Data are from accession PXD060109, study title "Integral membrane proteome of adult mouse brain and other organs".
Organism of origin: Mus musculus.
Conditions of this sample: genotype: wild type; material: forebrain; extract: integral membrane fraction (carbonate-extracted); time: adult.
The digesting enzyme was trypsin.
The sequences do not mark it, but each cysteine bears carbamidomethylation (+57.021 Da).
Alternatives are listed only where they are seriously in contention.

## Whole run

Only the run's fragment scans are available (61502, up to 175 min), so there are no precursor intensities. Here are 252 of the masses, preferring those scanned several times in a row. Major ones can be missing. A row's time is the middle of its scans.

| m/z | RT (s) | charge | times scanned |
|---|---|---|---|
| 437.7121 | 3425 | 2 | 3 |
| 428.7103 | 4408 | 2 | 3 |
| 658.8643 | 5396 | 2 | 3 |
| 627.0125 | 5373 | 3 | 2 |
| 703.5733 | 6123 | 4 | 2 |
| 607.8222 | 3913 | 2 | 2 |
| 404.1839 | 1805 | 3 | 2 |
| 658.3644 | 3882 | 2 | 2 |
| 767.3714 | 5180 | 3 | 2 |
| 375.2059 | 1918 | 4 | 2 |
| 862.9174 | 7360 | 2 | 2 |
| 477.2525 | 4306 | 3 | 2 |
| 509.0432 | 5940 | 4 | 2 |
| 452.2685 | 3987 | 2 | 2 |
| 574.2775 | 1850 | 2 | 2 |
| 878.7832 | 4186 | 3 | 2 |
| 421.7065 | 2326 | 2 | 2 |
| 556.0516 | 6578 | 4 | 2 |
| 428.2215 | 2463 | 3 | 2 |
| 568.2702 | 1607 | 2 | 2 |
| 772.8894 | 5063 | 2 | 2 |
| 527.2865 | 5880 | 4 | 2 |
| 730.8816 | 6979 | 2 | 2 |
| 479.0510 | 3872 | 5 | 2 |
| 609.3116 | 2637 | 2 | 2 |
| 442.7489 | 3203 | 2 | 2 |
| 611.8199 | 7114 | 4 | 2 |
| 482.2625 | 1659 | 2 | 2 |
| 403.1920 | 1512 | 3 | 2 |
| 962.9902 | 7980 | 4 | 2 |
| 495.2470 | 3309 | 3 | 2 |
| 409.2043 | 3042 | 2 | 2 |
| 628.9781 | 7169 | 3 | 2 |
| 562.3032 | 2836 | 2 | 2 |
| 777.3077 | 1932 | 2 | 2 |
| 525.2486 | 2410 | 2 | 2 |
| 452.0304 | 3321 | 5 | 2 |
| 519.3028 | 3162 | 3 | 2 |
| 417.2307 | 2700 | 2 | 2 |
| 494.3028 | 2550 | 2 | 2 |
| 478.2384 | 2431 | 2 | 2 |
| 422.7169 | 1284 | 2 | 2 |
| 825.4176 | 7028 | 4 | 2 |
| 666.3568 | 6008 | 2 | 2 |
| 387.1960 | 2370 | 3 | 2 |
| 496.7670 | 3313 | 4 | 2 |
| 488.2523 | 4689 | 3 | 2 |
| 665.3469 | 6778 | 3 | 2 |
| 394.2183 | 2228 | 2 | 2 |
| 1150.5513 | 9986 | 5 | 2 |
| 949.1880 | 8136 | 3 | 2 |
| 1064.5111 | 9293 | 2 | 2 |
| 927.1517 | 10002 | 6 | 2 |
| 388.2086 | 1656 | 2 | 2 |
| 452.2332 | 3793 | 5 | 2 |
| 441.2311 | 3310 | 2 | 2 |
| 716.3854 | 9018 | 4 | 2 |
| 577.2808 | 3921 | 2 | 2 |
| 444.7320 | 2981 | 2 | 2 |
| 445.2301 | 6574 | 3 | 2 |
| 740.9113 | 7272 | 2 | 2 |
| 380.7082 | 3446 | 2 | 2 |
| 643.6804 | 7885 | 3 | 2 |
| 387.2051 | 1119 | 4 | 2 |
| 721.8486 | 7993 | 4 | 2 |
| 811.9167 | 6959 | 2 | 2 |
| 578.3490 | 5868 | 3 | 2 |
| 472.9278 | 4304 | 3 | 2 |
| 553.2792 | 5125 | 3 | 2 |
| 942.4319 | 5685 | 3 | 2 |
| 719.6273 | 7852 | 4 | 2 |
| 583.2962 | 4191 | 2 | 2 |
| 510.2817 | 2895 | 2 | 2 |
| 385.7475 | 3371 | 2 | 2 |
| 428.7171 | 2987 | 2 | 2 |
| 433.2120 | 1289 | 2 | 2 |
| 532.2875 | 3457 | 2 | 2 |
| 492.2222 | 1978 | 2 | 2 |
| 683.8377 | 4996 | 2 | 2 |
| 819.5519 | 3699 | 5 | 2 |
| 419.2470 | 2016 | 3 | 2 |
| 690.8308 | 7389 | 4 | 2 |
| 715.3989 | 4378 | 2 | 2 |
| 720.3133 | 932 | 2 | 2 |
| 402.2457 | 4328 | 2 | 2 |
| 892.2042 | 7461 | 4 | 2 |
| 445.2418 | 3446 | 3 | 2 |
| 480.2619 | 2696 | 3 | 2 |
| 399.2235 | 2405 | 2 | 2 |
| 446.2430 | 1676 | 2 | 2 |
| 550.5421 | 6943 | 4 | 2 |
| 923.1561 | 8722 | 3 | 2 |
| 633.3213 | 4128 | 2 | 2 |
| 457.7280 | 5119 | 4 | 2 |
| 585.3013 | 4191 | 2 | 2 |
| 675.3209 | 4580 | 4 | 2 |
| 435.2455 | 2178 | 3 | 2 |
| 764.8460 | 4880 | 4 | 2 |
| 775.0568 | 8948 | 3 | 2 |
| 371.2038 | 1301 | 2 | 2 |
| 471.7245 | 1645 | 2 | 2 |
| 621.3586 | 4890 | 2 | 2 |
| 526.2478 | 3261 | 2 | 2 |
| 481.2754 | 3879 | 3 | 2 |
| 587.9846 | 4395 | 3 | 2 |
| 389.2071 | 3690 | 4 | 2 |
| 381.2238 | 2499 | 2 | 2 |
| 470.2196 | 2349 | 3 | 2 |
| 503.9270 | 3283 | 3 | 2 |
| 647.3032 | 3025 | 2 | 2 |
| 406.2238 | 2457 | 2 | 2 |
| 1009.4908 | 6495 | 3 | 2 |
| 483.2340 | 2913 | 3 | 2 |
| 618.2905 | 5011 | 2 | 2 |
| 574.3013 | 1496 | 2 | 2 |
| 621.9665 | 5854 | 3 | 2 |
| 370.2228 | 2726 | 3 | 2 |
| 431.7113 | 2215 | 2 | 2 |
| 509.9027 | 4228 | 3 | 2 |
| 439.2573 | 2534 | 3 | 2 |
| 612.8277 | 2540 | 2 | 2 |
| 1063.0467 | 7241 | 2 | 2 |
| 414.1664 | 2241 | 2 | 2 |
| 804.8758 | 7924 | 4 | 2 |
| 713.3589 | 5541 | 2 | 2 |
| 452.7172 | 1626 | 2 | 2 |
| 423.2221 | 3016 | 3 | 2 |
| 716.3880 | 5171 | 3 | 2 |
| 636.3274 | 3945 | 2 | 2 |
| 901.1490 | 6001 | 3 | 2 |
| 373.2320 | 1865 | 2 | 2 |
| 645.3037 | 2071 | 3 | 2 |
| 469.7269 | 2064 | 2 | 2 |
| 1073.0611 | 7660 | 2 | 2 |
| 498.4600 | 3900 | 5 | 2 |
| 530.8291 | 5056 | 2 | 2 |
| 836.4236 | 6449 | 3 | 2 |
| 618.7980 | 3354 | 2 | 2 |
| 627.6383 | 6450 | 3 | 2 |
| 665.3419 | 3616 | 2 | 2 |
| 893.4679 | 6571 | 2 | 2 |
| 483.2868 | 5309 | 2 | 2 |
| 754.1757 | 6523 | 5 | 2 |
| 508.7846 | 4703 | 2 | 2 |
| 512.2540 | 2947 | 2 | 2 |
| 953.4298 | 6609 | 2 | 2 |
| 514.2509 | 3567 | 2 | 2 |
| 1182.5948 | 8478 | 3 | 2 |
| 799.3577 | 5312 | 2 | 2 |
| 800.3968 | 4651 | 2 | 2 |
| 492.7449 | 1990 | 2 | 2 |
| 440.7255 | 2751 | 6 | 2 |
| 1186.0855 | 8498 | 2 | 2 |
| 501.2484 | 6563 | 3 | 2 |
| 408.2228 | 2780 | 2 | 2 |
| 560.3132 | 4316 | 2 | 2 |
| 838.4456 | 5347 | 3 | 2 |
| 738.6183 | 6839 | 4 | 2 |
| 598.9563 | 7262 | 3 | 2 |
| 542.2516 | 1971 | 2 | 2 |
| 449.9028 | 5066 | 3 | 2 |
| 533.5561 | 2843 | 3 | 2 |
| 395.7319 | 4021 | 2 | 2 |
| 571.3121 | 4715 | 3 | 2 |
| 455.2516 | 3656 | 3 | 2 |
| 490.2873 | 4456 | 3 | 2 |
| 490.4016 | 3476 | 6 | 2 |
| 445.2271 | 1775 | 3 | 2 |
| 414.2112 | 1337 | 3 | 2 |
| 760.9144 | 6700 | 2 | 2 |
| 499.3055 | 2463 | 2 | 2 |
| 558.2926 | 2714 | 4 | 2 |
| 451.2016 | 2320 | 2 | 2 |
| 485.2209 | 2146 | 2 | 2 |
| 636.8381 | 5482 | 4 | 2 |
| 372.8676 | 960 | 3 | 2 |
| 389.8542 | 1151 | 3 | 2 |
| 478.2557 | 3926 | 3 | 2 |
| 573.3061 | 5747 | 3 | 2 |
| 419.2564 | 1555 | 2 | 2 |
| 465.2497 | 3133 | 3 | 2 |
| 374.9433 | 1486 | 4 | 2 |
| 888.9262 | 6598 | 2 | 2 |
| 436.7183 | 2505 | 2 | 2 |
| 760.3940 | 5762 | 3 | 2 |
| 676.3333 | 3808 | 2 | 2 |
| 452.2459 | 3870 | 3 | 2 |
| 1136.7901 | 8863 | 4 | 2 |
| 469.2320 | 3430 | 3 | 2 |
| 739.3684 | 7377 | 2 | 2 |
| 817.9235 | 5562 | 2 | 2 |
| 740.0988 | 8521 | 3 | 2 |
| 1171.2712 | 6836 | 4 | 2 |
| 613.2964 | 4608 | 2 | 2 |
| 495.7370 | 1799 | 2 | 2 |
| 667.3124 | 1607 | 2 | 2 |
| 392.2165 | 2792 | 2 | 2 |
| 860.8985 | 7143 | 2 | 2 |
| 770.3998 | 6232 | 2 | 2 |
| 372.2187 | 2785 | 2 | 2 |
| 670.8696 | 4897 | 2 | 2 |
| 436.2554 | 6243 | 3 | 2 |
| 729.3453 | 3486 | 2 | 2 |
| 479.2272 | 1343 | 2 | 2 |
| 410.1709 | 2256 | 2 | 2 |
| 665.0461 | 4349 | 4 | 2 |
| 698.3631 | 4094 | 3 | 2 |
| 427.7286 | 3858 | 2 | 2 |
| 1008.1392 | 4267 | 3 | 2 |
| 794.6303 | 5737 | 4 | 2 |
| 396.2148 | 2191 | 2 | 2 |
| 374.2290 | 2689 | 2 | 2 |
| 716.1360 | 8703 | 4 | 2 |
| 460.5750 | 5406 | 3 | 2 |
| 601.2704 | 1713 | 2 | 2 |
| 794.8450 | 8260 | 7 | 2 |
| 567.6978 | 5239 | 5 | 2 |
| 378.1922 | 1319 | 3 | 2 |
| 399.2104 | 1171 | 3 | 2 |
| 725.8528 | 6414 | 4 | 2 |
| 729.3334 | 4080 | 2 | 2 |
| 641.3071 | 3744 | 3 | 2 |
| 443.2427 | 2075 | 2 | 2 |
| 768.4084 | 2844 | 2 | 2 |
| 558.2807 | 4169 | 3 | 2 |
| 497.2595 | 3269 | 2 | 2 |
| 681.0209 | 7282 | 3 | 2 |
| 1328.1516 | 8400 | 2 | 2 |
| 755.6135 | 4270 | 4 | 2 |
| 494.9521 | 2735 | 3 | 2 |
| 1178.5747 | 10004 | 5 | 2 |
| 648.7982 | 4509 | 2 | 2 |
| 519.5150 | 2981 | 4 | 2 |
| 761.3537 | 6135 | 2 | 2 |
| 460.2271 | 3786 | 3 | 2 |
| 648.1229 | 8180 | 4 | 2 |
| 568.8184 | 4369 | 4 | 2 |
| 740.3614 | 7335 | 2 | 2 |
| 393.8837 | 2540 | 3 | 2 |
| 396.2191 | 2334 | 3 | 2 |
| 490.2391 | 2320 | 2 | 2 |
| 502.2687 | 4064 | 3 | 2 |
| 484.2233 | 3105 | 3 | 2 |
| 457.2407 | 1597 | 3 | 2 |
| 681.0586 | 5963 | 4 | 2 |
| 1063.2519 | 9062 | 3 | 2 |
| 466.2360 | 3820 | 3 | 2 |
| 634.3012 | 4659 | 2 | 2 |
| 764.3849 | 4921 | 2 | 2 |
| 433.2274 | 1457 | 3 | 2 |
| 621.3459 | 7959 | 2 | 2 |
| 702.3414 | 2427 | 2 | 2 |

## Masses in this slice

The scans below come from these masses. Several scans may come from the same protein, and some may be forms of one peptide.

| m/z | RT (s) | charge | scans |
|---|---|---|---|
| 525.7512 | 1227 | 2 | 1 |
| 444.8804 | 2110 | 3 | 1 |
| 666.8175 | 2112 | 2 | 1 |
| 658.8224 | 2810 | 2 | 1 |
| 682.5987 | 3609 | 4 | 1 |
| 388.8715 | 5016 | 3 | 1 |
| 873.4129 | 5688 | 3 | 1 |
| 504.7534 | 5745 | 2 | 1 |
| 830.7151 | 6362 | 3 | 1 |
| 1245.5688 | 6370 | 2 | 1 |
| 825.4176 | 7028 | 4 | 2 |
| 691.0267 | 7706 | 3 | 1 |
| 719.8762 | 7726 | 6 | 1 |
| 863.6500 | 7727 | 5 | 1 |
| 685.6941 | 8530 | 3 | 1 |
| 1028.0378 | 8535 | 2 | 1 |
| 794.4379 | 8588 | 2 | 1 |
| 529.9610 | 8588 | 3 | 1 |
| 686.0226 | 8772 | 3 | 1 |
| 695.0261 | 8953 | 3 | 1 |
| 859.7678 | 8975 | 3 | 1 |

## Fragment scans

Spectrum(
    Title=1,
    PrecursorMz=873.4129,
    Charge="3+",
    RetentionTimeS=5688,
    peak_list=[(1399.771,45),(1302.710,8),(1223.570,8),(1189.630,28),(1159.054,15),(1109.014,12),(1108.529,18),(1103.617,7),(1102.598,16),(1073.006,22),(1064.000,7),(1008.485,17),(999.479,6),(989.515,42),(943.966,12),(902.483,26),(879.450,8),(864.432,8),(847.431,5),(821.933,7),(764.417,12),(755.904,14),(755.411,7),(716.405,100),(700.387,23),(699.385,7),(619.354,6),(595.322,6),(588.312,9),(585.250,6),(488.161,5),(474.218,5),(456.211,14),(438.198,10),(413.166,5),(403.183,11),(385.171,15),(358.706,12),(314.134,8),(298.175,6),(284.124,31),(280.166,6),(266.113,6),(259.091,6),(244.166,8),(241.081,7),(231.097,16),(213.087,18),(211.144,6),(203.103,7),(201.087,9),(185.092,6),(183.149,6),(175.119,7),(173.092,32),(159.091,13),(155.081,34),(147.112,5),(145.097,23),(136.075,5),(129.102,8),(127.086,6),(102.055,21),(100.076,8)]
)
Peak identities: 147.112 y1+ +K; 619.354 y5+; 716.405 y6+ +P; 358.706 y6++; 902.483 y7+ +W; 989.515 y8+ +S; 1102.598 y9+ +L; 1189.630 y10+ +S; 595.322 y10++; 1302.710 y11+ +L; 1399.771 y12+ +P; 700.387 y12++; 764.417 y13++ +Q; 821.933 y14++ +D; 879.450 y15++ +D; 943.966 y16++ +E; 1008.485 y17++ +E; 1073.006 y18++ +E; 1108.529 y19++ +A; 1159.054 y20++ +T; 1223.570 y21++ +E; 173.092 b2+ +AT; 403.183 b4+ +ET; 474.218 b5+ +A; 129.102 y1-H2O+; 699.385 y6-NH3+; 755.411 y13-H2O++; 755.904 y13-NH3++; 999.479 y17-H2O++; 1064.000 y18-H2O++; 155.081 b2-H2O+; 284.124 b3-H2O+; 385.171 b4-H2O+; 456.211 b5-H2O+; 585.250 b6-H2O+; 145.097 a2+; 183.149 PL-CO internal; 201.087 AE internal; 203.103 TE-CO internal; 211.144 PL internal; 213.087 TE-H2O internal; 231.097 TE internal; 241.081 EE-H2O internal; 259.091 EE internal; 280.166 PLS-H2O internal; 298.175 PLS internal; 488.161 EDDQ internal; 102.055 imm(E); 159.091 imm(W)
Best hit: ATETAEEEDDQPLSLSWPTNTRK
Chance of being right: 99%

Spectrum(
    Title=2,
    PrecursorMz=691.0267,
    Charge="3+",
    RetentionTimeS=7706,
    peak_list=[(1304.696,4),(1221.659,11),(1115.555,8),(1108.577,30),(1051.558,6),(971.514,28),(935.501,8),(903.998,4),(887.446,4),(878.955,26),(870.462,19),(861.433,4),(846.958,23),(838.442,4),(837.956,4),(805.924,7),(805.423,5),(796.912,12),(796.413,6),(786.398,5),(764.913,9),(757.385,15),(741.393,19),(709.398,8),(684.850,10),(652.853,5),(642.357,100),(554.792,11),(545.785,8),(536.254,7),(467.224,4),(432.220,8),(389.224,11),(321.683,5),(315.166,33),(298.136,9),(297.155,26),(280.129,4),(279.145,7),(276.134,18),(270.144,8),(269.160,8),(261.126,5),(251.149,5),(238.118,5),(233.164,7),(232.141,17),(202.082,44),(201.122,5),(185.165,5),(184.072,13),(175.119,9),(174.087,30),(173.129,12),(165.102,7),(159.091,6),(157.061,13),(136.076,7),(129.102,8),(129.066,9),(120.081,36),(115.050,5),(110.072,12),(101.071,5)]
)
Peak identities: 175.119 y1+ +R; 232.141 y2+ +G; 432.220 y4+ +AE; 642.357 y6+ +PL; 321.683 y6++; 757.385 y7+ +D; 870.462 y8+ +L; 971.514 y9+ +T; 1108.577 y10+ +H; 554.792 y10++; 1221.659 y11+ +I; 684.850 y12++ +M[Oxidation]; 741.393 y13++ +L; 805.423 y14++ +Q; 878.955 y15++ +F; 935.501 y16++ +I; 202.082 b2+ +NS; 315.166 b3+ +I; 545.785 y10-H2O++; 1304.696 y12-CH4SO+; 652.853 y12-CH4SO++; 709.398 y13-CH4SO++; 796.413 y14-H2O++; 796.912 y14-NH3++; 846.958 y15-CH4SO++; 184.072 b2-H2O+; 297.155 b3-H2O+; 298.136 b3-NH3+; 174.087 a2+; 173.129 SI-CO internal; 201.122 SI internal; 251.149 IH internal; 261.126 LM[Oxidation] internal; 276.134 FQ internal; 467.224 HTLD internal; 536.254 FQLM[Oxidation] internal; 101.071 imm(Q); 110.072 imm(H); 120.081 imm(F); 805.924 y14++ isotope
Best hit: NSIFQLM[Oxidation]IHTLDPLAEGR
Chance of being right: 99%

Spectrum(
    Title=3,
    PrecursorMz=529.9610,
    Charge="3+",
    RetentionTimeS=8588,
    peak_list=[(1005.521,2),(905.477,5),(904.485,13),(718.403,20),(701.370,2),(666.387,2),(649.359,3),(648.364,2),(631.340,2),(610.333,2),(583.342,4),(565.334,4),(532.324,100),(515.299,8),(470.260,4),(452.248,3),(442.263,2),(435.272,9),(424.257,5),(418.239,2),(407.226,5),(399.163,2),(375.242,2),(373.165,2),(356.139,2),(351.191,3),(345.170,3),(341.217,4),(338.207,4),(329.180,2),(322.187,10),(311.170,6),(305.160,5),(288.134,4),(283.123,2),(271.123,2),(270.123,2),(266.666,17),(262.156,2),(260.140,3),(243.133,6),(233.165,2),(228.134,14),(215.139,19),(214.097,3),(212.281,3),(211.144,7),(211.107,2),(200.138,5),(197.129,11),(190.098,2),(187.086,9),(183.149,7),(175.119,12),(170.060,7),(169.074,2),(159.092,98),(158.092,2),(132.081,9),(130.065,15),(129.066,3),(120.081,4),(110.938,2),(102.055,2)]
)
Peak identities: 175.119 y1+ +R; 322.187 y2+ +F; 435.272 y3+ +L; 532.324 y4+ +P; 266.666 y4++; 718.403 y5+ +W; 904.485 y6+ +W; 1005.521 y7+ +T; 243.133 b2+ +EI; 470.260 b4+ +LN; 583.342 b5+ +L; 158.092 y1-NH3+; 305.160 y2-NH3+; 418.239 y3-NH3+; 515.299 y4-NH3+; 701.370 y5-NH3+; 351.191 y5-NH3++; 338.207 b3-H2O+; 452.248 b4-H2O+; 565.334 b5-H2O+; 666.387 b6-H2O+; 102.055 a1+; 215.139 a2+; 442.263 a4+; 183.149 PL-CO internal; 200.138 LN-CO internal; 211.144 PL internal; 228.134 LN internal; 260.140 TW-CO internal; 270.123 TW-H2O internal; 288.134 TW internal; 311.170 NLT-H2O internal; 329.180 NLT internal; 341.217 ILN internal; 345.170 WW-CO internal; 373.165 WW internal; 120.081 imm(F); 159.092 imm(W)
Best hit: EILNLTWWPLFR
Chance of being right: 99%

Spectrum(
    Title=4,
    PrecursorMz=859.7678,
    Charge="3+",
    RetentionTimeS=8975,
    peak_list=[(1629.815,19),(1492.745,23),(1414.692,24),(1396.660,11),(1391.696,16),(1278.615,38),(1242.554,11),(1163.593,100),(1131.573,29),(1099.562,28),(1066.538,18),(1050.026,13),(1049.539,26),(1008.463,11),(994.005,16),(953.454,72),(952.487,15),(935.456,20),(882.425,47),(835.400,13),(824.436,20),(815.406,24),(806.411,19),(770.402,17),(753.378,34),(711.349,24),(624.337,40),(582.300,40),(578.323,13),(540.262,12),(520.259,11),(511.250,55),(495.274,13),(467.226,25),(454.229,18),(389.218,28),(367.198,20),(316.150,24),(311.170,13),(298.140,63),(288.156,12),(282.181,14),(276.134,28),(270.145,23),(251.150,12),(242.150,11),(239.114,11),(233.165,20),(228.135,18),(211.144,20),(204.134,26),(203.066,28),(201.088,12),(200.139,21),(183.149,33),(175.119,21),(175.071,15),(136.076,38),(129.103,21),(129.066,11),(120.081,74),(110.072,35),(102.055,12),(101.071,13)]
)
Peak identities: 204.134 y2+ +GK; 367.198 y3+ +Y; 454.229 y4+ +S; 511.250 y5+ +G; 624.337 y6+ +L; 753.378 y7+ +E; 882.425 y8+ +E; 953.454 y9+ +A; 1066.538 y10+ +L; 1163.593 y11+ +P; 582.300 y11++; 1278.615 y12+ +D; 1391.696 y13+ +L; 1492.745 y14+ +T; 1629.815 y15+ +H; 815.406 y15++; 994.005 y18++ +LMI; 1131.573 y20++ +FQ; 203.066 b2+ +N[Deamidated]S; 316.150 b3+ +I; 835.400 b7+; 1414.692 b12+; 129.103 y1-H2O+; 935.456 y9-H2O+; 806.411 y15-H2O++; 1049.539 y19-NH3++; 298.140 b3-H2O+; 175.071 a2+; 288.156 a3+; 183.149 PL-CO internal; 201.088 AE internal; 211.144 PL internal; 239.114 HT internal; 242.150 QL internal; 251.150 IH internal; 276.134 FQ internal; 282.181 PLA internal; 389.218 IFQ internal; 467.226 HTLD internal; 495.274 LMIH internal; 520.259 FQLM internal; 540.262 PLAEE internal; 101.071 imm(Q); 102.055 imm(E); 110.072 imm(H); 120.081 imm(F); 136.076 imm(Y)
Best hit: N[Deamidated]SIFQLMIHTLDPLAEELGSYGK
Chance of being right: 95%

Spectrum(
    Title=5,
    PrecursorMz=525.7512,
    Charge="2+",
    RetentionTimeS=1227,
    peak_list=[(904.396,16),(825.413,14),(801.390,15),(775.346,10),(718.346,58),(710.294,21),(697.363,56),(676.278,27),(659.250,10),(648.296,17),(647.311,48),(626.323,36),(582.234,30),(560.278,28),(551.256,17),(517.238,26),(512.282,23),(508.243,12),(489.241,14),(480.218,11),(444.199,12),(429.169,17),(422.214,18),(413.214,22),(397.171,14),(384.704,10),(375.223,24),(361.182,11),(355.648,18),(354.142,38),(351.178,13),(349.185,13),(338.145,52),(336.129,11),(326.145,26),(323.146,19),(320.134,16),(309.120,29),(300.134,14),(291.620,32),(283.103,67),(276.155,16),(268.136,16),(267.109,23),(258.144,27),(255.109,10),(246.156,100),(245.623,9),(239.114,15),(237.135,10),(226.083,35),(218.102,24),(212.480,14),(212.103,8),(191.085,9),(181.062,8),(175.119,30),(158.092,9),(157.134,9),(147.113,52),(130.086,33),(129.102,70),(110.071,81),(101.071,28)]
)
Peak identities: 147.113 y1+ +K; 276.155 y2+ +E; 375.223 y3+ +V; 512.282 y4+ +H; 626.323 y5+ +N; 697.363 y6+ +A; 349.185 y6++; 384.704 y7++ +A; 825.413 y8+ +G; 413.214 y8++; 226.083 b2+ +[Gln->pyro-Glu]-QN; 283.103 b3+ +G; 354.142 b4+ +A; 676.278 b7+ +ANH; 775.346 b8+ +V; 904.396 b9+ +E; 129.102 y1-H2O+; 130.086 y1-NH3+; 258.144 y2-H2O+; 336.129 b4-H2O+; 659.250 b7-NH3+; 255.109 a3+; 326.145 a4+; 517.238 parent-NH3++; 237.135 HV internal; 323.146 ANH internal; 351.178 NHV internal; 422.214 ANHV internal; 480.218 NHVE internal; 101.071 imm(Q); 110.071 imm(H)
Best hit: [Gln->pyro-Glu]-QNGAANHVEK
Chance of being right: 99%

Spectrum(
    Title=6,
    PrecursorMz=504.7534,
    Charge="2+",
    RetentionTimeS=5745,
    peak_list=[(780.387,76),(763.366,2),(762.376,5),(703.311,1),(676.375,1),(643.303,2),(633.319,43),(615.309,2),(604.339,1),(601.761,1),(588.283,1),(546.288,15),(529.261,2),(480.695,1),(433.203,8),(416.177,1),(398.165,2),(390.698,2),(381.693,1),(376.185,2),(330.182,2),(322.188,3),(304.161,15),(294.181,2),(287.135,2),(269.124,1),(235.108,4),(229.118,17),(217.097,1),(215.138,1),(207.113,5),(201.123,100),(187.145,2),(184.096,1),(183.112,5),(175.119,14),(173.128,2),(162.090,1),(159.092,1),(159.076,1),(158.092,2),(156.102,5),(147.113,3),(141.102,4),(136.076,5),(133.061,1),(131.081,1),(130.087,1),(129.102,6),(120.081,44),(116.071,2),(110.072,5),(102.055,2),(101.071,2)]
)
Peak identities: 175.119 y1+ +R; 304.161 y2+ +E; 433.203 y3+ +E; 546.288 y4+ +L; 633.319 y5+ +S; 780.387 y6+ +F; 390.698 y6++; 229.118 b2+ +DI; 376.185 b3+ +F; 158.092 y1-NH3+; 287.135 y2-NH3+; 416.177 y3-NH3+; 529.261 y4-NH3+; 615.309 y5-H2O+; 762.376 y6-H2O+; 763.366 y6-NH3+; 381.693 y6-H2O++; 201.123 a2+; 207.113 FS-CO internal; 217.097 FS-H2O internal; 235.108 FS internal; 102.055 imm(E); 120.081 imm(F)
Best hit: DIFSLEER
Chance of being right: 99%

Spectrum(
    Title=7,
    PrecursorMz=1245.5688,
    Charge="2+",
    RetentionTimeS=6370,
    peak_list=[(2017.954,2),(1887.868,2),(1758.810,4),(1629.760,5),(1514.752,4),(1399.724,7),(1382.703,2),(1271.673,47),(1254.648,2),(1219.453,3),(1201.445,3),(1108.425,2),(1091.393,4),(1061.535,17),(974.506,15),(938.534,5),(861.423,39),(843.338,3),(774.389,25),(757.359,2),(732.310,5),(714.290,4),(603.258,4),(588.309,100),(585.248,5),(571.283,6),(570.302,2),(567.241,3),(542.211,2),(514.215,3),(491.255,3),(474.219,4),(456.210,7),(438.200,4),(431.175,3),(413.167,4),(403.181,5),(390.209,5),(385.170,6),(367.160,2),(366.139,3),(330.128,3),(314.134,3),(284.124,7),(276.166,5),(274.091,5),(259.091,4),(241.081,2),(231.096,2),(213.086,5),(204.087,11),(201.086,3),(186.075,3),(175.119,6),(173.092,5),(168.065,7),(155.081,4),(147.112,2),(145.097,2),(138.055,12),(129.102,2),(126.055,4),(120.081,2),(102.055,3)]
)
Relative to scan 1, this peptide measures about 128.09 Da lighter. Recurring here: scan 1's b2+, b4+ and b5+. Moved by the same mass: scan 1's y5+ to 491.255 (y4+ here), y6+ to 588.309 (y5+ here), y7+ to 774.389 (y6+ here), y8+ to 861.423 (y7+ here), y9+ to 974.506 (y8+ here).
Peak identities: 175.119 y1+ +R; 276.166 y2+ +T; 390.209 y3+ +N; 491.255 y4+ +T; 588.309 y5+ +P; 774.389 y6+ +W; 861.423 y7+ +S; 974.506 y8+ +L; 1061.535 y9+ +S; 1271.673 y11+ +PL; 1399.724 y12+ +Q; 1514.752 y13+ +D; 1758.810 y15+ +ED; 1887.868 y16+ +E; 173.092 b2+ +AT; 403.181 b4+ +ET; 474.219 b5+ +A; 603.258 b6+ +E; 732.310 b7+ +E; 1091.393 b10+ +EDD; 1219.453 b11+ +Q; 570.302 y5-H2O+; 571.283 y5-NH3+; 757.359 y6-NH3+; 1254.648 y11-NH3+; 1382.703 y12-NH3+; 155.081 b2-H2O+; 284.124 b3-H2O+; 385.170 b4-H2O+; 456.210 b5-H2O+; 585.248 b6-H2O+; 714.290 b7-H2O+; 843.338 b8-H2O+; 1201.445 b11-H2O+; 145.097 a2+; 201.086 AE internal; 213.086 TE-H2O internal; 231.096 TE internal; 241.081 EE-H2O internal; 259.091 EE internal; 330.128 AEE internal; 431.175 ETAE internal; 102.055 imm(E)
Best hit: ATETAEEEDDQPLSLSWPTNTR
Chance of being right: 99%

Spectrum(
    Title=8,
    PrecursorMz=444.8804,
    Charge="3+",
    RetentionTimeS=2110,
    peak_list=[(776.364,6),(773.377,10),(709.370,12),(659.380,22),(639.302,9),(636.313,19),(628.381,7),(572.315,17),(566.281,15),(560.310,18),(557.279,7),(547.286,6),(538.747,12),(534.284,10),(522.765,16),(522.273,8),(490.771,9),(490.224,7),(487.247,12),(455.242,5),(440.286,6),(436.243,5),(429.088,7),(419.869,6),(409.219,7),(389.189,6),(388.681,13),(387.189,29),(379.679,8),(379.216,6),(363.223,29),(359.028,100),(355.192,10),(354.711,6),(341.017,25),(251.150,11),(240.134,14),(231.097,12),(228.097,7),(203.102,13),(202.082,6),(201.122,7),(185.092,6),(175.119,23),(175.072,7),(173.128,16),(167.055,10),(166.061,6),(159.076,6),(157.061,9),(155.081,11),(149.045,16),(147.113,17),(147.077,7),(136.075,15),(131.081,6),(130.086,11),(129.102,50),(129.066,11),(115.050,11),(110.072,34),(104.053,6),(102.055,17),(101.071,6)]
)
Peak identities: 175.119 y1+ +R; 522.273 y4+ +SLM[Oxidation]; 636.313 y5+ +N; 773.377 y6+ +H; 387.189 y6++; 487.247 y8++ +SL; 522.765 y9++ +A; 566.281 y10++ +S; 115.050 b2+ +GG; 202.082 b3+ +S; 572.315 y5-CH4SO+; 709.370 y6-CH4SO+; 355.192 y6-CH4SO++; 490.771 y9-CH4SO++; 534.284 y10-CH4SO++; 557.279 y10-H2O++; 409.219 ASLH internal; 104.053 imm(M); 110.072 imm(H)
Best hit: GGSSASLHNSLM[Oxidation]R
Chance of being right: 99%

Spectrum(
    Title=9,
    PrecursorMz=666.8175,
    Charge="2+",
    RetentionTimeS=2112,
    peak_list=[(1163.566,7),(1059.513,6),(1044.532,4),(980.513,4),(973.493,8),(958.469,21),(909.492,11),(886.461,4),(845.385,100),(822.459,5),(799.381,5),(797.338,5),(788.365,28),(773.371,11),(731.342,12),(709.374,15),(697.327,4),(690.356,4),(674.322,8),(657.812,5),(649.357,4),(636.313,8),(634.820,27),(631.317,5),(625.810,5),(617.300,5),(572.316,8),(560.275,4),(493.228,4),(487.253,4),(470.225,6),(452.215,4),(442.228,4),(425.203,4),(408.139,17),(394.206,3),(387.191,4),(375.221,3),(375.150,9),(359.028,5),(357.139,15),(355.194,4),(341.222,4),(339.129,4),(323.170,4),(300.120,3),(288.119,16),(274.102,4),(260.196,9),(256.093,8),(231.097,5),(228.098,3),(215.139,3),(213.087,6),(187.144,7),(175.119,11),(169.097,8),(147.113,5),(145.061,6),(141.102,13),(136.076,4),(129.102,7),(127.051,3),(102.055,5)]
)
Same neutral mass as scan 8, at another charge and at about the same time. Shared peaks include scan 8's y1+, y5+, y6+, y6++ and y8++.
Peak identities: 175.119 y1+ +R; 636.313 y5+; 773.371 y6+ +H; 387.191 y6++; 886.461 y7+ +L; 973.493 y8+ +S; 487.253 y8++; 1044.532 y9+ +A; 560.275 b7+; 697.327 b8+ +H; 572.316 y5-CH4SO+; 709.374 y6-CH4SO+; 355.194 y6-CH4SO++; 822.459 y7-CH4SO+; 909.492 y8-CH4SO+; 634.820 parent-CH4SO++; 657.812 parent-H2O++
Best hit: GGSSASLHNSLM[Oxidation]R
Chance of being right: 90%

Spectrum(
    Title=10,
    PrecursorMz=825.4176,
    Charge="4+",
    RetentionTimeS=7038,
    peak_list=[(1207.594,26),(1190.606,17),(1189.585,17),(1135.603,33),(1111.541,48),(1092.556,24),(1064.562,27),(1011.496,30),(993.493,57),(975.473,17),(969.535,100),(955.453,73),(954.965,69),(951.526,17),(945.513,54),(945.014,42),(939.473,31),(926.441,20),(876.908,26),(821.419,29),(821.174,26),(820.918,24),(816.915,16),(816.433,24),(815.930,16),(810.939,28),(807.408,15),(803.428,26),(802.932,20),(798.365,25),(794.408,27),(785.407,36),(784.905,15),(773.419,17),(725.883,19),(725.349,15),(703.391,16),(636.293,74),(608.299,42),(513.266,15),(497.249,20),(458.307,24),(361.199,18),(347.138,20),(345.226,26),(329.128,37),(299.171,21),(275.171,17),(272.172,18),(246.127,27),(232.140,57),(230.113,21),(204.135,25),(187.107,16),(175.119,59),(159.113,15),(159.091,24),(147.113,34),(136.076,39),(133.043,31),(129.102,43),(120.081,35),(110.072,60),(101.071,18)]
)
Peak identities: 147.113 y1+ +K; 204.135 y2+ +G; 275.171 y3+ +A; 725.349 y7+; 939.473 y9+ +TI; 993.493 y19++; 725.883 b11++; 129.102 y1-H2O+; 187.107 y2-NH3+; 820.918 parent-H2O++++; 821.174 parent-NH3++++; 230.113 GTA internal; 101.071 imm(Q); 110.072 imm(H); 136.076 imm(Y); 159.091 imm(W); 821.419 parent-NH3++++ isotope
Best hit: YRPLILDQWQHVELSDGTAHTITDAYAGK
Chance of being right: 90%

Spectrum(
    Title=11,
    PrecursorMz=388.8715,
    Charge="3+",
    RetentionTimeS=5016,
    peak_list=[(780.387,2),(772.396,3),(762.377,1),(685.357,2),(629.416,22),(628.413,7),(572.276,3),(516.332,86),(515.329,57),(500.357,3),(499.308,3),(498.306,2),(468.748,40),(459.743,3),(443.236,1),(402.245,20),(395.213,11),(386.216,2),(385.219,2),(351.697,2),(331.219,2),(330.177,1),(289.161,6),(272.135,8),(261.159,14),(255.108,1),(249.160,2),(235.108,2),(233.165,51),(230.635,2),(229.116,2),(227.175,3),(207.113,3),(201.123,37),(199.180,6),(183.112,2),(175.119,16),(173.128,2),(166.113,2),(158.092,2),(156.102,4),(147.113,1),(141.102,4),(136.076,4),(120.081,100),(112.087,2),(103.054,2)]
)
Compared with scan 6, the neutral mass is about 156.10 Da heavier. Shared peaks include that scan's b2+ and y1+. Shifted by that mass, divided by the ion's charge: scan 6's y6++ to 468.748 (y7++ here).
Peak identities: 175.119 y1+ +R; 331.219 y2+ +R; 166.113 y2++; 230.635 y3++ +E; 351.697 y5++ +LE; 395.213 y6++ +S; 468.748 y7++ +F; 229.116 b2+ +DI; 158.092 y1-NH3+; 443.236 y3-NH3+; 572.276 y4-NH3+; 685.357 y5-NH3+; 772.396 y6-NH3+; 459.743 y7-H2O++; 201.123 a2+; 207.113 FS-CO internal; 233.165 IF-CO internal; 235.108 FS internal; 261.159 IF internal; 112.087 imm(R-NH3); 120.081 imm(F)
Best hit: DIFSLEERR
Chance of being right: 99%

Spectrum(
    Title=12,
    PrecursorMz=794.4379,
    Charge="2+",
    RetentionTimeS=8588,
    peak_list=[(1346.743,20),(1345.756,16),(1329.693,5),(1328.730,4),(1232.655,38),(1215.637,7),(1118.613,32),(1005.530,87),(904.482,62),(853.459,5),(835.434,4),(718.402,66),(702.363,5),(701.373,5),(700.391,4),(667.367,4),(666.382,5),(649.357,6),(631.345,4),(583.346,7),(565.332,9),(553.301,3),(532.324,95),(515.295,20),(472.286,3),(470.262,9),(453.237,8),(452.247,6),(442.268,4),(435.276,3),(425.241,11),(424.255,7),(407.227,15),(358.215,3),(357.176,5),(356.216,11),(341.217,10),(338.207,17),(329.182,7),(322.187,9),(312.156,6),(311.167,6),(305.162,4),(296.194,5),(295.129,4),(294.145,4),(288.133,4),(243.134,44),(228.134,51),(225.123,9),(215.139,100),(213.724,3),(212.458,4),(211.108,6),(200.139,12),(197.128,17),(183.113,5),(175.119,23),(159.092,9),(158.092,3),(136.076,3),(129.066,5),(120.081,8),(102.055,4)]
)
The same neutral mass as scan 3, in a different charge state and at about the same time. The peaks in common include that scan's b5+, y1+, y2+, y3+, y4+, y5+, y6+ and y7+.
Peak identities: 175.119 y1+ +R; 322.187 y2+ +F; 435.276 y3+ +L; 532.324 y4+ +P; 718.402 y5+ +W; 904.482 y6+ +W; 1005.530 y7+ +T; 1118.613 y8+ +L; 1232.655 y9+ +N; 243.134 b2+ +EI; 356.216 b3+ +L; 470.262 b4+ +N; 583.346 b5+ +L; 158.092 y1-NH3+; 305.162 y2-NH3+; 515.295 y4-NH3+; 701.373 y5-NH3+; 1215.637 y9-NH3+; 225.123 b2-H2O+; 338.207 b3-H2O+; 452.247 b4-H2O+; 453.237 b4-NH3+; 565.332 b5-H2O+; 666.382 b6-H2O+; 667.367 b6-NH3+; 102.055 a1+; 215.139 a2+; 442.268 a4+; 200.139 LN-CO internal; 228.134 LN internal; 288.133 TW internal; 329.182 NLT internal; 341.217 ILN internal; 358.215 PLF internal; 120.081 imm(F); 159.092 imm(W)
Best hit: EILNLTWWPLFR
Chance of being right: 99%

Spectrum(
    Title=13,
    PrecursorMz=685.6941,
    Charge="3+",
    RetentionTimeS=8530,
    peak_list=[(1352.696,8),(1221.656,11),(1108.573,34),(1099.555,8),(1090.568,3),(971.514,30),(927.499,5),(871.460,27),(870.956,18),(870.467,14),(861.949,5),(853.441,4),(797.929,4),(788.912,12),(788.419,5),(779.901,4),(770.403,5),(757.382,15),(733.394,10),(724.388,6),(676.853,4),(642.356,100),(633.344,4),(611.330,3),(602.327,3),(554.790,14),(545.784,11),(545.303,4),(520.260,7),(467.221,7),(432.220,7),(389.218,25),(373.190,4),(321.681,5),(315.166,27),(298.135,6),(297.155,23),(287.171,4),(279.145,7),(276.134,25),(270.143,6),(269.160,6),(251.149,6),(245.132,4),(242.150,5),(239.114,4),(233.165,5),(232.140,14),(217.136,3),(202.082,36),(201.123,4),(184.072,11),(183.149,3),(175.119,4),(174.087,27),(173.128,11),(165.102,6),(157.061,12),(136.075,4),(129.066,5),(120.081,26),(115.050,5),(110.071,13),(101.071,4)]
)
Relative to scan 2, the neutral mass is about 16.00 Da lighter. The peaks in common include that scan's y6+, y6++, y7+, y8+, y9+, y10+, y10++ and y11+. Shifted by that mass, divided by the ion's charge: scan 2's y12++ to 676.853, y13++ to 733.394, y15++ to 870.956, y16++ to 927.499.
Peak identities: 175.119 y1+ +R; 232.140 y2+ +G; 432.220 y4+ +AE; 545.303 y5+ +L; 642.356 y6+ +P; 321.681 y6++; 757.382 y7+ +D; 870.467 y8+ +L; 971.514 y9+ +T; 1108.573 y10+ +H; 554.790 y10++; 1221.656 y11+ +I; 611.330 y11++; 1352.696 y12+ +M; 676.853 y12++; 733.394 y13++ +L; 870.956 y15++ +FQ; 927.499 y16++ +I; 202.082 b2+ +NS; 315.166 b3+ +I; 853.441 y8-NH3+; 1090.568 y10-H2O+; 545.784 y10-H2O++; 602.327 y11-H2O++; 724.388 y13-H2O++; 788.419 y14-H2O++; 788.912 y14-NH3++; 861.949 y15-H2O++; 184.072 b2-H2O+; 297.155 b3-H2O+; 174.087 a2+; 287.171 a3+; 173.128 SI-CO internal; 201.123 SI internal; 217.136 LM-CO internal; 239.114 HT internal; 242.150 QL internal; 245.132 LM internal; 251.149 IH internal; 276.134 FQ internal; 373.190 QLM internal; 389.218 IFQ internal; 467.221 HTLD internal; 520.260 FQLM internal; 101.071 imm(Q); 110.071 imm(H); 120.081 imm(F); 871.460 y15++ isotope
Best hit: NSIFQLMIHTLDPLAEGR
Chance of being right: 99%

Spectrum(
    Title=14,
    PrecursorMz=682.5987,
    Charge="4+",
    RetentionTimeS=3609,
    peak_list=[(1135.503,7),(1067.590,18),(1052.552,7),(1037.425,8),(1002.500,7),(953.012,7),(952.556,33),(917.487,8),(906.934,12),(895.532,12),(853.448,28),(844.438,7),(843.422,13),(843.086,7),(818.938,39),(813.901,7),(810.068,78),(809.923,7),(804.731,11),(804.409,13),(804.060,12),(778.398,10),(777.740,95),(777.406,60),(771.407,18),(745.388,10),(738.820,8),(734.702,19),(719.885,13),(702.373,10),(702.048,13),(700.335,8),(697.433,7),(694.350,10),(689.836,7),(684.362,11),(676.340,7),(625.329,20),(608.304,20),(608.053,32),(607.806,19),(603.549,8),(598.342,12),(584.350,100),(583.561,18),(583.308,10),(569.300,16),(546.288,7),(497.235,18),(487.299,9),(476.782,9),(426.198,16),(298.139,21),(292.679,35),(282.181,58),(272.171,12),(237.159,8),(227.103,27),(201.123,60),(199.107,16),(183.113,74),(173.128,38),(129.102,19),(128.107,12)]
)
Peak identities: 272.171 y2+ +PR; 487.299 y4+ +SK; 584.350 y5+ +P; 292.679 y5++; 697.433 y6+ +L; 895.532 y8+ +PT; 952.556 y9+ +G; 476.782 y9++; 1067.590 y10+ +D; 598.342 y11++ +K; 684.362 y13++ +GD; 719.885 y14++ +A; 818.938 y16++ +PT; 546.288 y16+++; 734.702 y21+++; 810.068 y23+++ +PE; 843.086 y24+++ +V; 201.123 b2+ +VT; 809.923 y16-H2O++; 853.448 y17-H3PO4++; 917.487 y18-H3PO4++; 953.012 y19-H3PO4++; 1052.552 y21-H3PO4++; 183.113 b2-H2O+; 282.181 b3-H2O+; 778.398 b8-H2O+; 700.335 b14-H2O++; 173.128 a2+; 199.107 PT internal; 227.103 PE internal; 298.139 PEA internal; 426.198 PEAQ internal; 497.235 PEAQA internal; 625.329 PEAQAK internal; 843.422 y24+++ isotope
Best hit: VTVPEAQAKS[Phospho]PTAGDKDGPTLPSKPR
Chance of being right: 95%

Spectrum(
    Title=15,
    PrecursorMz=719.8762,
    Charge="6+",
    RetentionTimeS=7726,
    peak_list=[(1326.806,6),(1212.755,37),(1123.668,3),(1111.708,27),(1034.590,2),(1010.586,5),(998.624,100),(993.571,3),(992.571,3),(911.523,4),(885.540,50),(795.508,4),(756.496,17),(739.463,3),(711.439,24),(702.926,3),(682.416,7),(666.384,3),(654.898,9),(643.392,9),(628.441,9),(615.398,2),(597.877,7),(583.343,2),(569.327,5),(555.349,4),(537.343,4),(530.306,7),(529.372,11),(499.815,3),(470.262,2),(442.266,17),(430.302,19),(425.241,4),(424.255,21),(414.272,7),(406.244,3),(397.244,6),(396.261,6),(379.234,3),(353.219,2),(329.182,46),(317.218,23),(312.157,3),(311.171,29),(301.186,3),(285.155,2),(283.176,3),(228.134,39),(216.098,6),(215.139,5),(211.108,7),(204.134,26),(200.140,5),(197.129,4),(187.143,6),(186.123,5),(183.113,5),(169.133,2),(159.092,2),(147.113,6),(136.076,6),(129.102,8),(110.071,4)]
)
Peak identities: 147.113 y1+ +K; 1034.590 y9+; 530.306 b4+; 643.392 b5+ +I; 129.102 y1-H2O+; 200.140 y2-H2O+; 739.463 b6-NH3+; 615.398 a5+; 110.071 imm(H); 136.076 imm(Y); 159.092 imm(W)
Best hit: YRPLILDQWQHVELSDGTAHTITDAYAGKEYIIQVAAK
Chance of being right: 60%
Probably mixed in: INTILEQVVILGK, charge 2, m/z 720.45; its peaks: 204.134 y2+; 228.134 b2+; 317.218 y3+; 329.182 b3+; 430.302 y4+; 442.266 b4+; 529.372 y5+; 555.349 b5+; 628.441 y6+; 756.496 y7+; 885.540 y8+; 911.523 b8+; 998.624 y9+; 1010.586 b9+; 1111.708 y10+; 1123.668 b10+; 1212.755 y11+; 1326.806 y12+

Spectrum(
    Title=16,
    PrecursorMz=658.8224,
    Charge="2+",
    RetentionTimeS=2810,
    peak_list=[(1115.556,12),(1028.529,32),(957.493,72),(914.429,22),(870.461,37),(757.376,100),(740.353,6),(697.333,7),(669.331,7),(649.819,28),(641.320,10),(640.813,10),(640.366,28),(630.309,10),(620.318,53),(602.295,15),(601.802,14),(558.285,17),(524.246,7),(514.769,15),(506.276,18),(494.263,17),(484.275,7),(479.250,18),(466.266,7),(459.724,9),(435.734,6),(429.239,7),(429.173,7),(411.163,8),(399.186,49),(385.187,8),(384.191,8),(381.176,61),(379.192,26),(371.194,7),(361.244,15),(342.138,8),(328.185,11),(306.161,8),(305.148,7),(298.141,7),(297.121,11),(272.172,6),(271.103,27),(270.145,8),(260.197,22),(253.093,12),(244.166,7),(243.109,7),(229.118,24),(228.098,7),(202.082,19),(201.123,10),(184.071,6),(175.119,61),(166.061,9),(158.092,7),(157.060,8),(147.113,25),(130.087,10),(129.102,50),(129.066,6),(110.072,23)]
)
Relative to scan 8, the neutral mass is about 15.99 Da lighter. Shared peaks include that scan's b3+ and y1+. Shifted by that mass, divided by the ion's charge: scan 8's y4+ to 506.276, y5+ to 620.318, y6+ to 757.376, y6++ to 379.192, y8++ to 479.250.
Peak identities: 175.119 y1+ +R; 306.161 y2+ +M; 506.276 y4+ +SL; 620.318 y5+ +N; 757.376 y6+ +H; 379.192 y6++; 870.461 y7+ +L; 435.734 y7++; 957.493 y8+ +S; 479.250 y8++; 1028.529 y9+ +A; 514.769 y9++; 1115.556 y10+ +S; 558.285 y10++; 601.802 y11++ +S; 630.309 y12++ +G; 202.082 b3+ +GGS; 158.092 y1-NH3+; 740.353 y6-NH3+; 184.071 b3-H2O+; 271.103 b4-H2O+; 342.138 b5-H2O+; 429.173 b6-H2O+; 649.819 parent-H2O++; 201.123 SL internal; 110.072 imm(H)
Best hit: GGSSASLHNSLMR
Chance of being right: 99%

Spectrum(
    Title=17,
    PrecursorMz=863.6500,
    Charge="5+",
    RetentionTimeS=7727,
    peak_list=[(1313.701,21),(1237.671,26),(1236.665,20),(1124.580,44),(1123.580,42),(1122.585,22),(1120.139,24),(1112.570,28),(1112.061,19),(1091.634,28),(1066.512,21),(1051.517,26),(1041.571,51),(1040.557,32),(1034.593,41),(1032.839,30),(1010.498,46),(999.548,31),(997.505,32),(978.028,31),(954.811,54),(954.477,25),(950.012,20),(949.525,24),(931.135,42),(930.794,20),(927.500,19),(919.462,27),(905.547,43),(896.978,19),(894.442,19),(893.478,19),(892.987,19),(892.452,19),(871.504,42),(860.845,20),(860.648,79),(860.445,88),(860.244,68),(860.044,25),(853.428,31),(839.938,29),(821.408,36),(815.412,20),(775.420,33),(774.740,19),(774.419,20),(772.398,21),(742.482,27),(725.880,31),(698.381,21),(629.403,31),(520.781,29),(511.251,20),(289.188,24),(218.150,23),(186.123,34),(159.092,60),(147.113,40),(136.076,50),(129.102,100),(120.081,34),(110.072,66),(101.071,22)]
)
Peak identities: 147.113 y1+ +K; 218.150 y2+ +A; 289.188 y3+ +A; 629.403 y6+ +IQV; 742.482 y7+ +I; 905.547 y8+ +Y; 1034.593 y9+ +E; 927.500 y17++; 978.028 y18++ +T; 774.419 y22+++; 871.504 b7+; 999.548 b8+ +Q; 1313.701 b10+ +WQ; 725.880 b11++ +H; 775.420 b12++ +V; 839.938 b13++ +E; 997.505 b16++ +LSD; 1112.061 b19++ +GTA; 892.452 b23+++; 930.794 b24+++ +D; 954.477 b25+++ +A; 1051.517 b28+++ +YAG; 129.102 y1-H2O+; 1123.580 y21-H2O++; 860.044 parent-H2O^5; 860.244 parent-NH3^5; 186.123 GK internal; 101.071 imm(Q); 110.072 imm(H); 136.076 imm(Y); 159.092 imm(W); 860.445 parent-NH3^5 isotope; 860.648 parent-NH3^5 2nd isotope; 860.845 parent-NH3^5 3rd isotope; 931.135 b24+++ isotope; 954.811 b25+++ isotope; 1112.570 b19++ isotope
Best hit: YRPLILDQWQHVELSDGTAHTITDAYAGKEYIIQVAAK
Chance of being right: 99%

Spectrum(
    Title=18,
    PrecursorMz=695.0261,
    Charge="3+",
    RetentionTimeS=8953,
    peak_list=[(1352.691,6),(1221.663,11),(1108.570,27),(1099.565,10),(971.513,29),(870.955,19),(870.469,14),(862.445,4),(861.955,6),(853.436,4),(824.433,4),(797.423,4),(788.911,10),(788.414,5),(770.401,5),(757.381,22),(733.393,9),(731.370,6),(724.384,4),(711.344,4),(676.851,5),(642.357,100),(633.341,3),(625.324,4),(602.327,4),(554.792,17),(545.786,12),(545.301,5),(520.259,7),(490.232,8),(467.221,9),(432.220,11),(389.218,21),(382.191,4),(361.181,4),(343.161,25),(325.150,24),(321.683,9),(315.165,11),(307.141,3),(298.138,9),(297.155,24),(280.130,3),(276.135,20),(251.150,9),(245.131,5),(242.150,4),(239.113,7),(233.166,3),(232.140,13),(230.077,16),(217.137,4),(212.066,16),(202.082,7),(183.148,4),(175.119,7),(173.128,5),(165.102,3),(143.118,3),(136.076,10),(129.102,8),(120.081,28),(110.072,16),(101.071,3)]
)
Compared with scan 13, this peptide measures about 28.00 Da heavier. Shared peaks include that scan's y9+, y10+, y10++, y11+, y12+, y12++, y13++ and y15++. Moved by the same mass: scan 13's b2+ to 230.077, b3+ to 343.161.
Peak identities: 175.119 y1+ +R; 232.140 y2+ +G; 361.181 y3+ +E; 432.220 y4+ +A; 545.301 y5+ +L; 642.357 y6+ +P; 321.683 y6++; 757.381 y7+ +D; 870.469 y8+ +L; 971.513 y9+ +T; 1108.570 y10+ +H; 554.792 y10++; 1221.663 y11+ +I; 1352.691 y12+ +M; 676.851 y12++; 733.393 y13++ +L; 797.423 y14++ +Q; 870.955 y15++ +F; 230.077 b2+ +[Formyl]-NS; 343.161 b3+ +I; 490.232 b4+ +F; 731.370 b6+ +QL; 861.955 b15++; 625.324 y6-NH3+; 853.436 y8-NH3+; 545.786 y10-H2O++; 602.327 y11-H2O++; 724.384 y13-H2O++; 788.414 y14-H2O++; 788.911 y14-NH3++; 862.445 y15-NH3++; 212.066 b2-H2O+; 325.150 b3-H2O+; 202.082 a2+; 315.165 a3+; 217.137 LM-CO internal; 239.113 HT internal; 242.150 QL internal; 245.131 LM internal; 251.150 IH internal; 276.135 FQ internal; 382.191 MIH internal; 389.218 IFQ internal; 467.221 HTLD internal; 520.259 FQLM internal; 101.071 imm(Q); 110.072 imm(H); 120.081 imm(F)
Best hit: [Formyl]-NSIFQLMIHTLDPLAEGR
Chance of being right: 85%

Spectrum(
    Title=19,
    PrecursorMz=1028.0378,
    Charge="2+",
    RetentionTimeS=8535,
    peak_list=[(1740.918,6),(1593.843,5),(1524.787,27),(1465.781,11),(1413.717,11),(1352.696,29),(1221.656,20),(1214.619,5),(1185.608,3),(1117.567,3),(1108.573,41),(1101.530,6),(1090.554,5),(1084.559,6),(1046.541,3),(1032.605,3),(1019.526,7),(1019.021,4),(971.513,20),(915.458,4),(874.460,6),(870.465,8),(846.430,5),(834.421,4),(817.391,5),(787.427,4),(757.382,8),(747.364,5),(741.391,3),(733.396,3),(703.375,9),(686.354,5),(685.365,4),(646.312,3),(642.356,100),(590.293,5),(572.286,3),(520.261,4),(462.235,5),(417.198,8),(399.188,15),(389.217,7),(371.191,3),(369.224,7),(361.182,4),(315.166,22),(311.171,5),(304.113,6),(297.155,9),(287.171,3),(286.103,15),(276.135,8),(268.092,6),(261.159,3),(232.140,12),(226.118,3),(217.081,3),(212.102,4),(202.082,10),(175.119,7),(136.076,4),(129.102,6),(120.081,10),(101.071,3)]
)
The same neutral mass as scan 13, at another charge and at about the same time. Shared peaks include scan 13's y6+, y7+, y8+, y9+, y10+, y11+, y12+ and y13++.
Peak identities: 175.119 y1+ +R; 232.140 y2+ +G; 361.182 y3+ +E; 642.356 y6+ +PLA; 757.382 y7+ +D; 870.465 y8+ +L; 971.513 y9+ +T; 1108.573 y10+ +H; 1221.656 y11+ +I; 1352.696 y12+ +M; 1465.781 y13+ +L; 733.396 y13++; 1593.843 y14+ +Q; 1740.918 y15+ +F; 202.082 b2+ +NS; 315.166 b3+ +I; 462.235 b4+ +F; 590.293 b5+ +Q; 703.375 b6+ +L; 834.421 b7+ +M; 1084.559 b9+ +IH; 1185.608 b10+ +T; 1413.717 b12+ +LD; 1090.554 y10-H2O+; 297.155 b3-H2O+; 572.286 b5-H2O+; 685.365 b6-H2O+; 686.354 b6-NH3+; 817.391 b7-NH3+; 287.171 a3+; 1019.526 parent-NH3++; 261.159 IF internal; 276.135 FQ internal; 371.191 LAEG internal; 389.217 IFQ internal; 520.261 FQLM internal; 101.071 imm(Q); 120.081 imm(F)
Best hit: NSIFQLMIHTLDPLAEGR
Chance of being right: 99%

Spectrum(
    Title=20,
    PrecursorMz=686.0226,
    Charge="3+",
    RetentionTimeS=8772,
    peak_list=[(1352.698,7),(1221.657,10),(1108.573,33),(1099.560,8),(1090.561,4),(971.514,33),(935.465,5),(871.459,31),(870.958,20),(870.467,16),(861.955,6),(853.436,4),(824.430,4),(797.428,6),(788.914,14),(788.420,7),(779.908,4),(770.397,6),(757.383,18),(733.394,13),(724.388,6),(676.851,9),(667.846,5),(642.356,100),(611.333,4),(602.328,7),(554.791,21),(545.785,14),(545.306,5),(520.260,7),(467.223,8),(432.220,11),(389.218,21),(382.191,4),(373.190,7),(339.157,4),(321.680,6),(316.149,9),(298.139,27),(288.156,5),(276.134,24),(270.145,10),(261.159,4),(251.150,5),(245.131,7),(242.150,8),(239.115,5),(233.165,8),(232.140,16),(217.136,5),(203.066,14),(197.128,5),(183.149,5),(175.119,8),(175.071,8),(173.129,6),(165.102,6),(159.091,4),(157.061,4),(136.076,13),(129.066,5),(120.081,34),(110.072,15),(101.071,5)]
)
Against scan 19, the neutral mass is about 0.98 Da heavier. The peaks in common include that scan's y6+, y7+, y8+, y9+, y10+, y11+, y12+ and y13++. Shifted by that mass: scan 19's b2+ to 203.066, b3+ to 316.149.
Peak identities: 175.119 y1+ +R; 232.140 y2+ +G; 432.220 y4+ +AE; 545.306 y5+ +L; 642.356 y6+ +P; 321.680 y6++; 757.383 y7+ +D; 870.467 y8+ +L; 971.514 y9+ +T; 1108.573 y10+ +H; 554.791 y10++; 1221.657 y11+ +I; 611.333 y11++; 1352.698 y12+ +M; 676.851 y12++; 733.394 y13++ +L; 797.428 y14++ +Q; 870.958 y15++ +F; 203.066 b2+ +N[Deamidated]S; 316.149 b3+ +I; 853.436 y8-NH3+; 1090.561 y10-H2O+; 545.785 y10-H2O++; 602.328 y11-H2O++; 667.846 y12-H2O++; 724.388 y13-H2O++; 788.420 y14-H2O++; 788.914 y14-NH3++; 861.955 y15-H2O++; 298.139 b3-H2O+; 175.071 a2+; 288.156 a3+; 217.136 LM-CO internal; 233.165 IF-CO internal; 239.115 HT internal; 242.150 QL internal; 245.131 LM internal; 251.150 IH internal; 261.159 IF internal; 276.134 FQ internal; 373.190 QLM internal; 382.191 MIH internal; 389.218 IFQ internal; 467.223 HTLD internal; 520.260 FQLM internal; 101.071 imm(Q); 110.072 imm(H); 120.081 imm(F); 871.459 y15++ isotope
Best hit: N[Deamidated]SIFQLMIHTLDPLAEGR
Chance of being right: 98%

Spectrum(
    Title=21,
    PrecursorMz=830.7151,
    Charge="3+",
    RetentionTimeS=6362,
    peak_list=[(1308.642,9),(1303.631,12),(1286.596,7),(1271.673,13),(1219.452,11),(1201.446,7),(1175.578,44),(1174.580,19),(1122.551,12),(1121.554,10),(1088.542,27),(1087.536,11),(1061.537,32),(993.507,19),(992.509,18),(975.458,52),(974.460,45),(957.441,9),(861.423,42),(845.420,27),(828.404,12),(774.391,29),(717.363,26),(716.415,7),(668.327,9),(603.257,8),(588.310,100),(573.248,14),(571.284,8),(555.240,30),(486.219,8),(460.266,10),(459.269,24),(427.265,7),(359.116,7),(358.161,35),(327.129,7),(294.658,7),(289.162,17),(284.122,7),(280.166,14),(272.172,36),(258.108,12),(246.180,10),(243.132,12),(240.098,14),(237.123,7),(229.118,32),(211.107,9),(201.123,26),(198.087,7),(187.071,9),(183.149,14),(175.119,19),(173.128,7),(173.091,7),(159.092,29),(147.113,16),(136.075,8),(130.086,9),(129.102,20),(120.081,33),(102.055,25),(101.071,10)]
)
Same neutral mass as scan 7, in a different charge state and at about the same time. The peaks in common include scan 7's b6+, b11+, y1+, y5+, y6+, y7+, y9+ and y11+.
Peak identities: 175.119 y1+ +R; 588.310 y5+; 294.658 y5++; 774.391 y6+ +W; 861.423 y7+ +S; 1061.537 y9+ +SL; 1271.673 y11+ +PL; 173.091 b2+ +AT; 603.257 b6+; 1219.452 b11+; 237.123 y4-H2O++; 571.284 y5-NH3+; 284.122 b3-H2O+; 1201.446 b11-H2O+; 101.071 imm(Q); 102.055 imm(E); 159.092 imm(W)
Best hit: ATETAEEEDDQPLSLSWPTNTR
Chance of being right: 90%

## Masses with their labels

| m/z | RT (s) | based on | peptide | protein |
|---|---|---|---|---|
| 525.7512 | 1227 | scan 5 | [Gln->pyro-Glu]-QNGAANHVEK | Slc24a2 |
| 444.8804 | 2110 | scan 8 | GGSSASLHNSLM[Oxidation]R | Slc24a2 |
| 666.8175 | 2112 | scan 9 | GGSSASLHNSLM[Oxidation]R | Slc24a2 |
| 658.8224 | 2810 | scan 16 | GGSSASLHNSLMR | Slc24a2 |
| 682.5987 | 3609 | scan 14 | VTVPEAQAKS[Phospho]PTAGDKDGPTLPSKPR | Slc24a2 |
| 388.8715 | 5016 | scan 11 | DIFSLEERR | Slc24a2 |
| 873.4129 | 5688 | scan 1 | ATETAEEEDDQPLSLSWPTNTRK | Slc24a2 |
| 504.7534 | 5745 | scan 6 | DIFSLEER | Slc24a2 |
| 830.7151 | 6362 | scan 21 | ATETAEEEDDQPLSLSWPTNTR | Slc24a2 |
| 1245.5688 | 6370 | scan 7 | ATETAEEEDDQPLSLSWPTNTR | Slc24a2 |
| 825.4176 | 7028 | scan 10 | YRPLILDQWQHVELSDGTAHTITDAYAGK | Cntfr |
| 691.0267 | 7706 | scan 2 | NSIFQLM[Oxidation]IHTLDPLAEGR | a variant or close relative of Slc24a2 |
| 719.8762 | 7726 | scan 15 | YRPLILDQWQHVELSDGTAHTITDAYAGKEYIIQVAAK (uncertain) | Cntfr, if the peptide is right |
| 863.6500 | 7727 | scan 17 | YRPLILDQWQHVELSDGTAHTITDAYAGKEYIIQVAAK | Cntfr |
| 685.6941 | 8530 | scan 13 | NSIFQLMIHTLDPLAEGR | a variant or close relative of Slc24a2 |
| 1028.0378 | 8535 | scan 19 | NSIFQLMIHTLDPLAEGR | a variant or close relative of Slc24a2 |
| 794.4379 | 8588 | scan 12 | EILNLTWWPLFR | Slc24a2 (or a close relative) |
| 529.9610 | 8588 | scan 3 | EILNLTWWPLFR | Slc24a2 (or a close relative) |
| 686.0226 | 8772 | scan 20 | N[Deamidated]SIFQLMIHTLDPLAEGR | a variant or close relative of Slc24a2 |
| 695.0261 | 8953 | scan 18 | [Formyl]-NSIFQLMIHTLDPLAEGR | a variant or close relative of Slc24a2 |
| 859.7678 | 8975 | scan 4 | N[Deamidated]SIFQLMIHTLDPLAEELGSYGK | Slc24a2 |

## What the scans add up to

- Scans 1, 2, 3, 4, 5, 6, 7, 8, 9, 11, 12, 13, 14, 16, 18, 19, 20 and 21: 10 peptides of Sodium/potassium/calcium exchanger 2 (Slc24a2, Q8BUN9) or of its close relatives.
- Scans 10 and 17: 2 peptides of Ciliary neurotrophic factor receptor subunit alpha (Cntfr, O88507). These scans cover residues 246-283 of its 372 residues. Scan 15 may belong here too.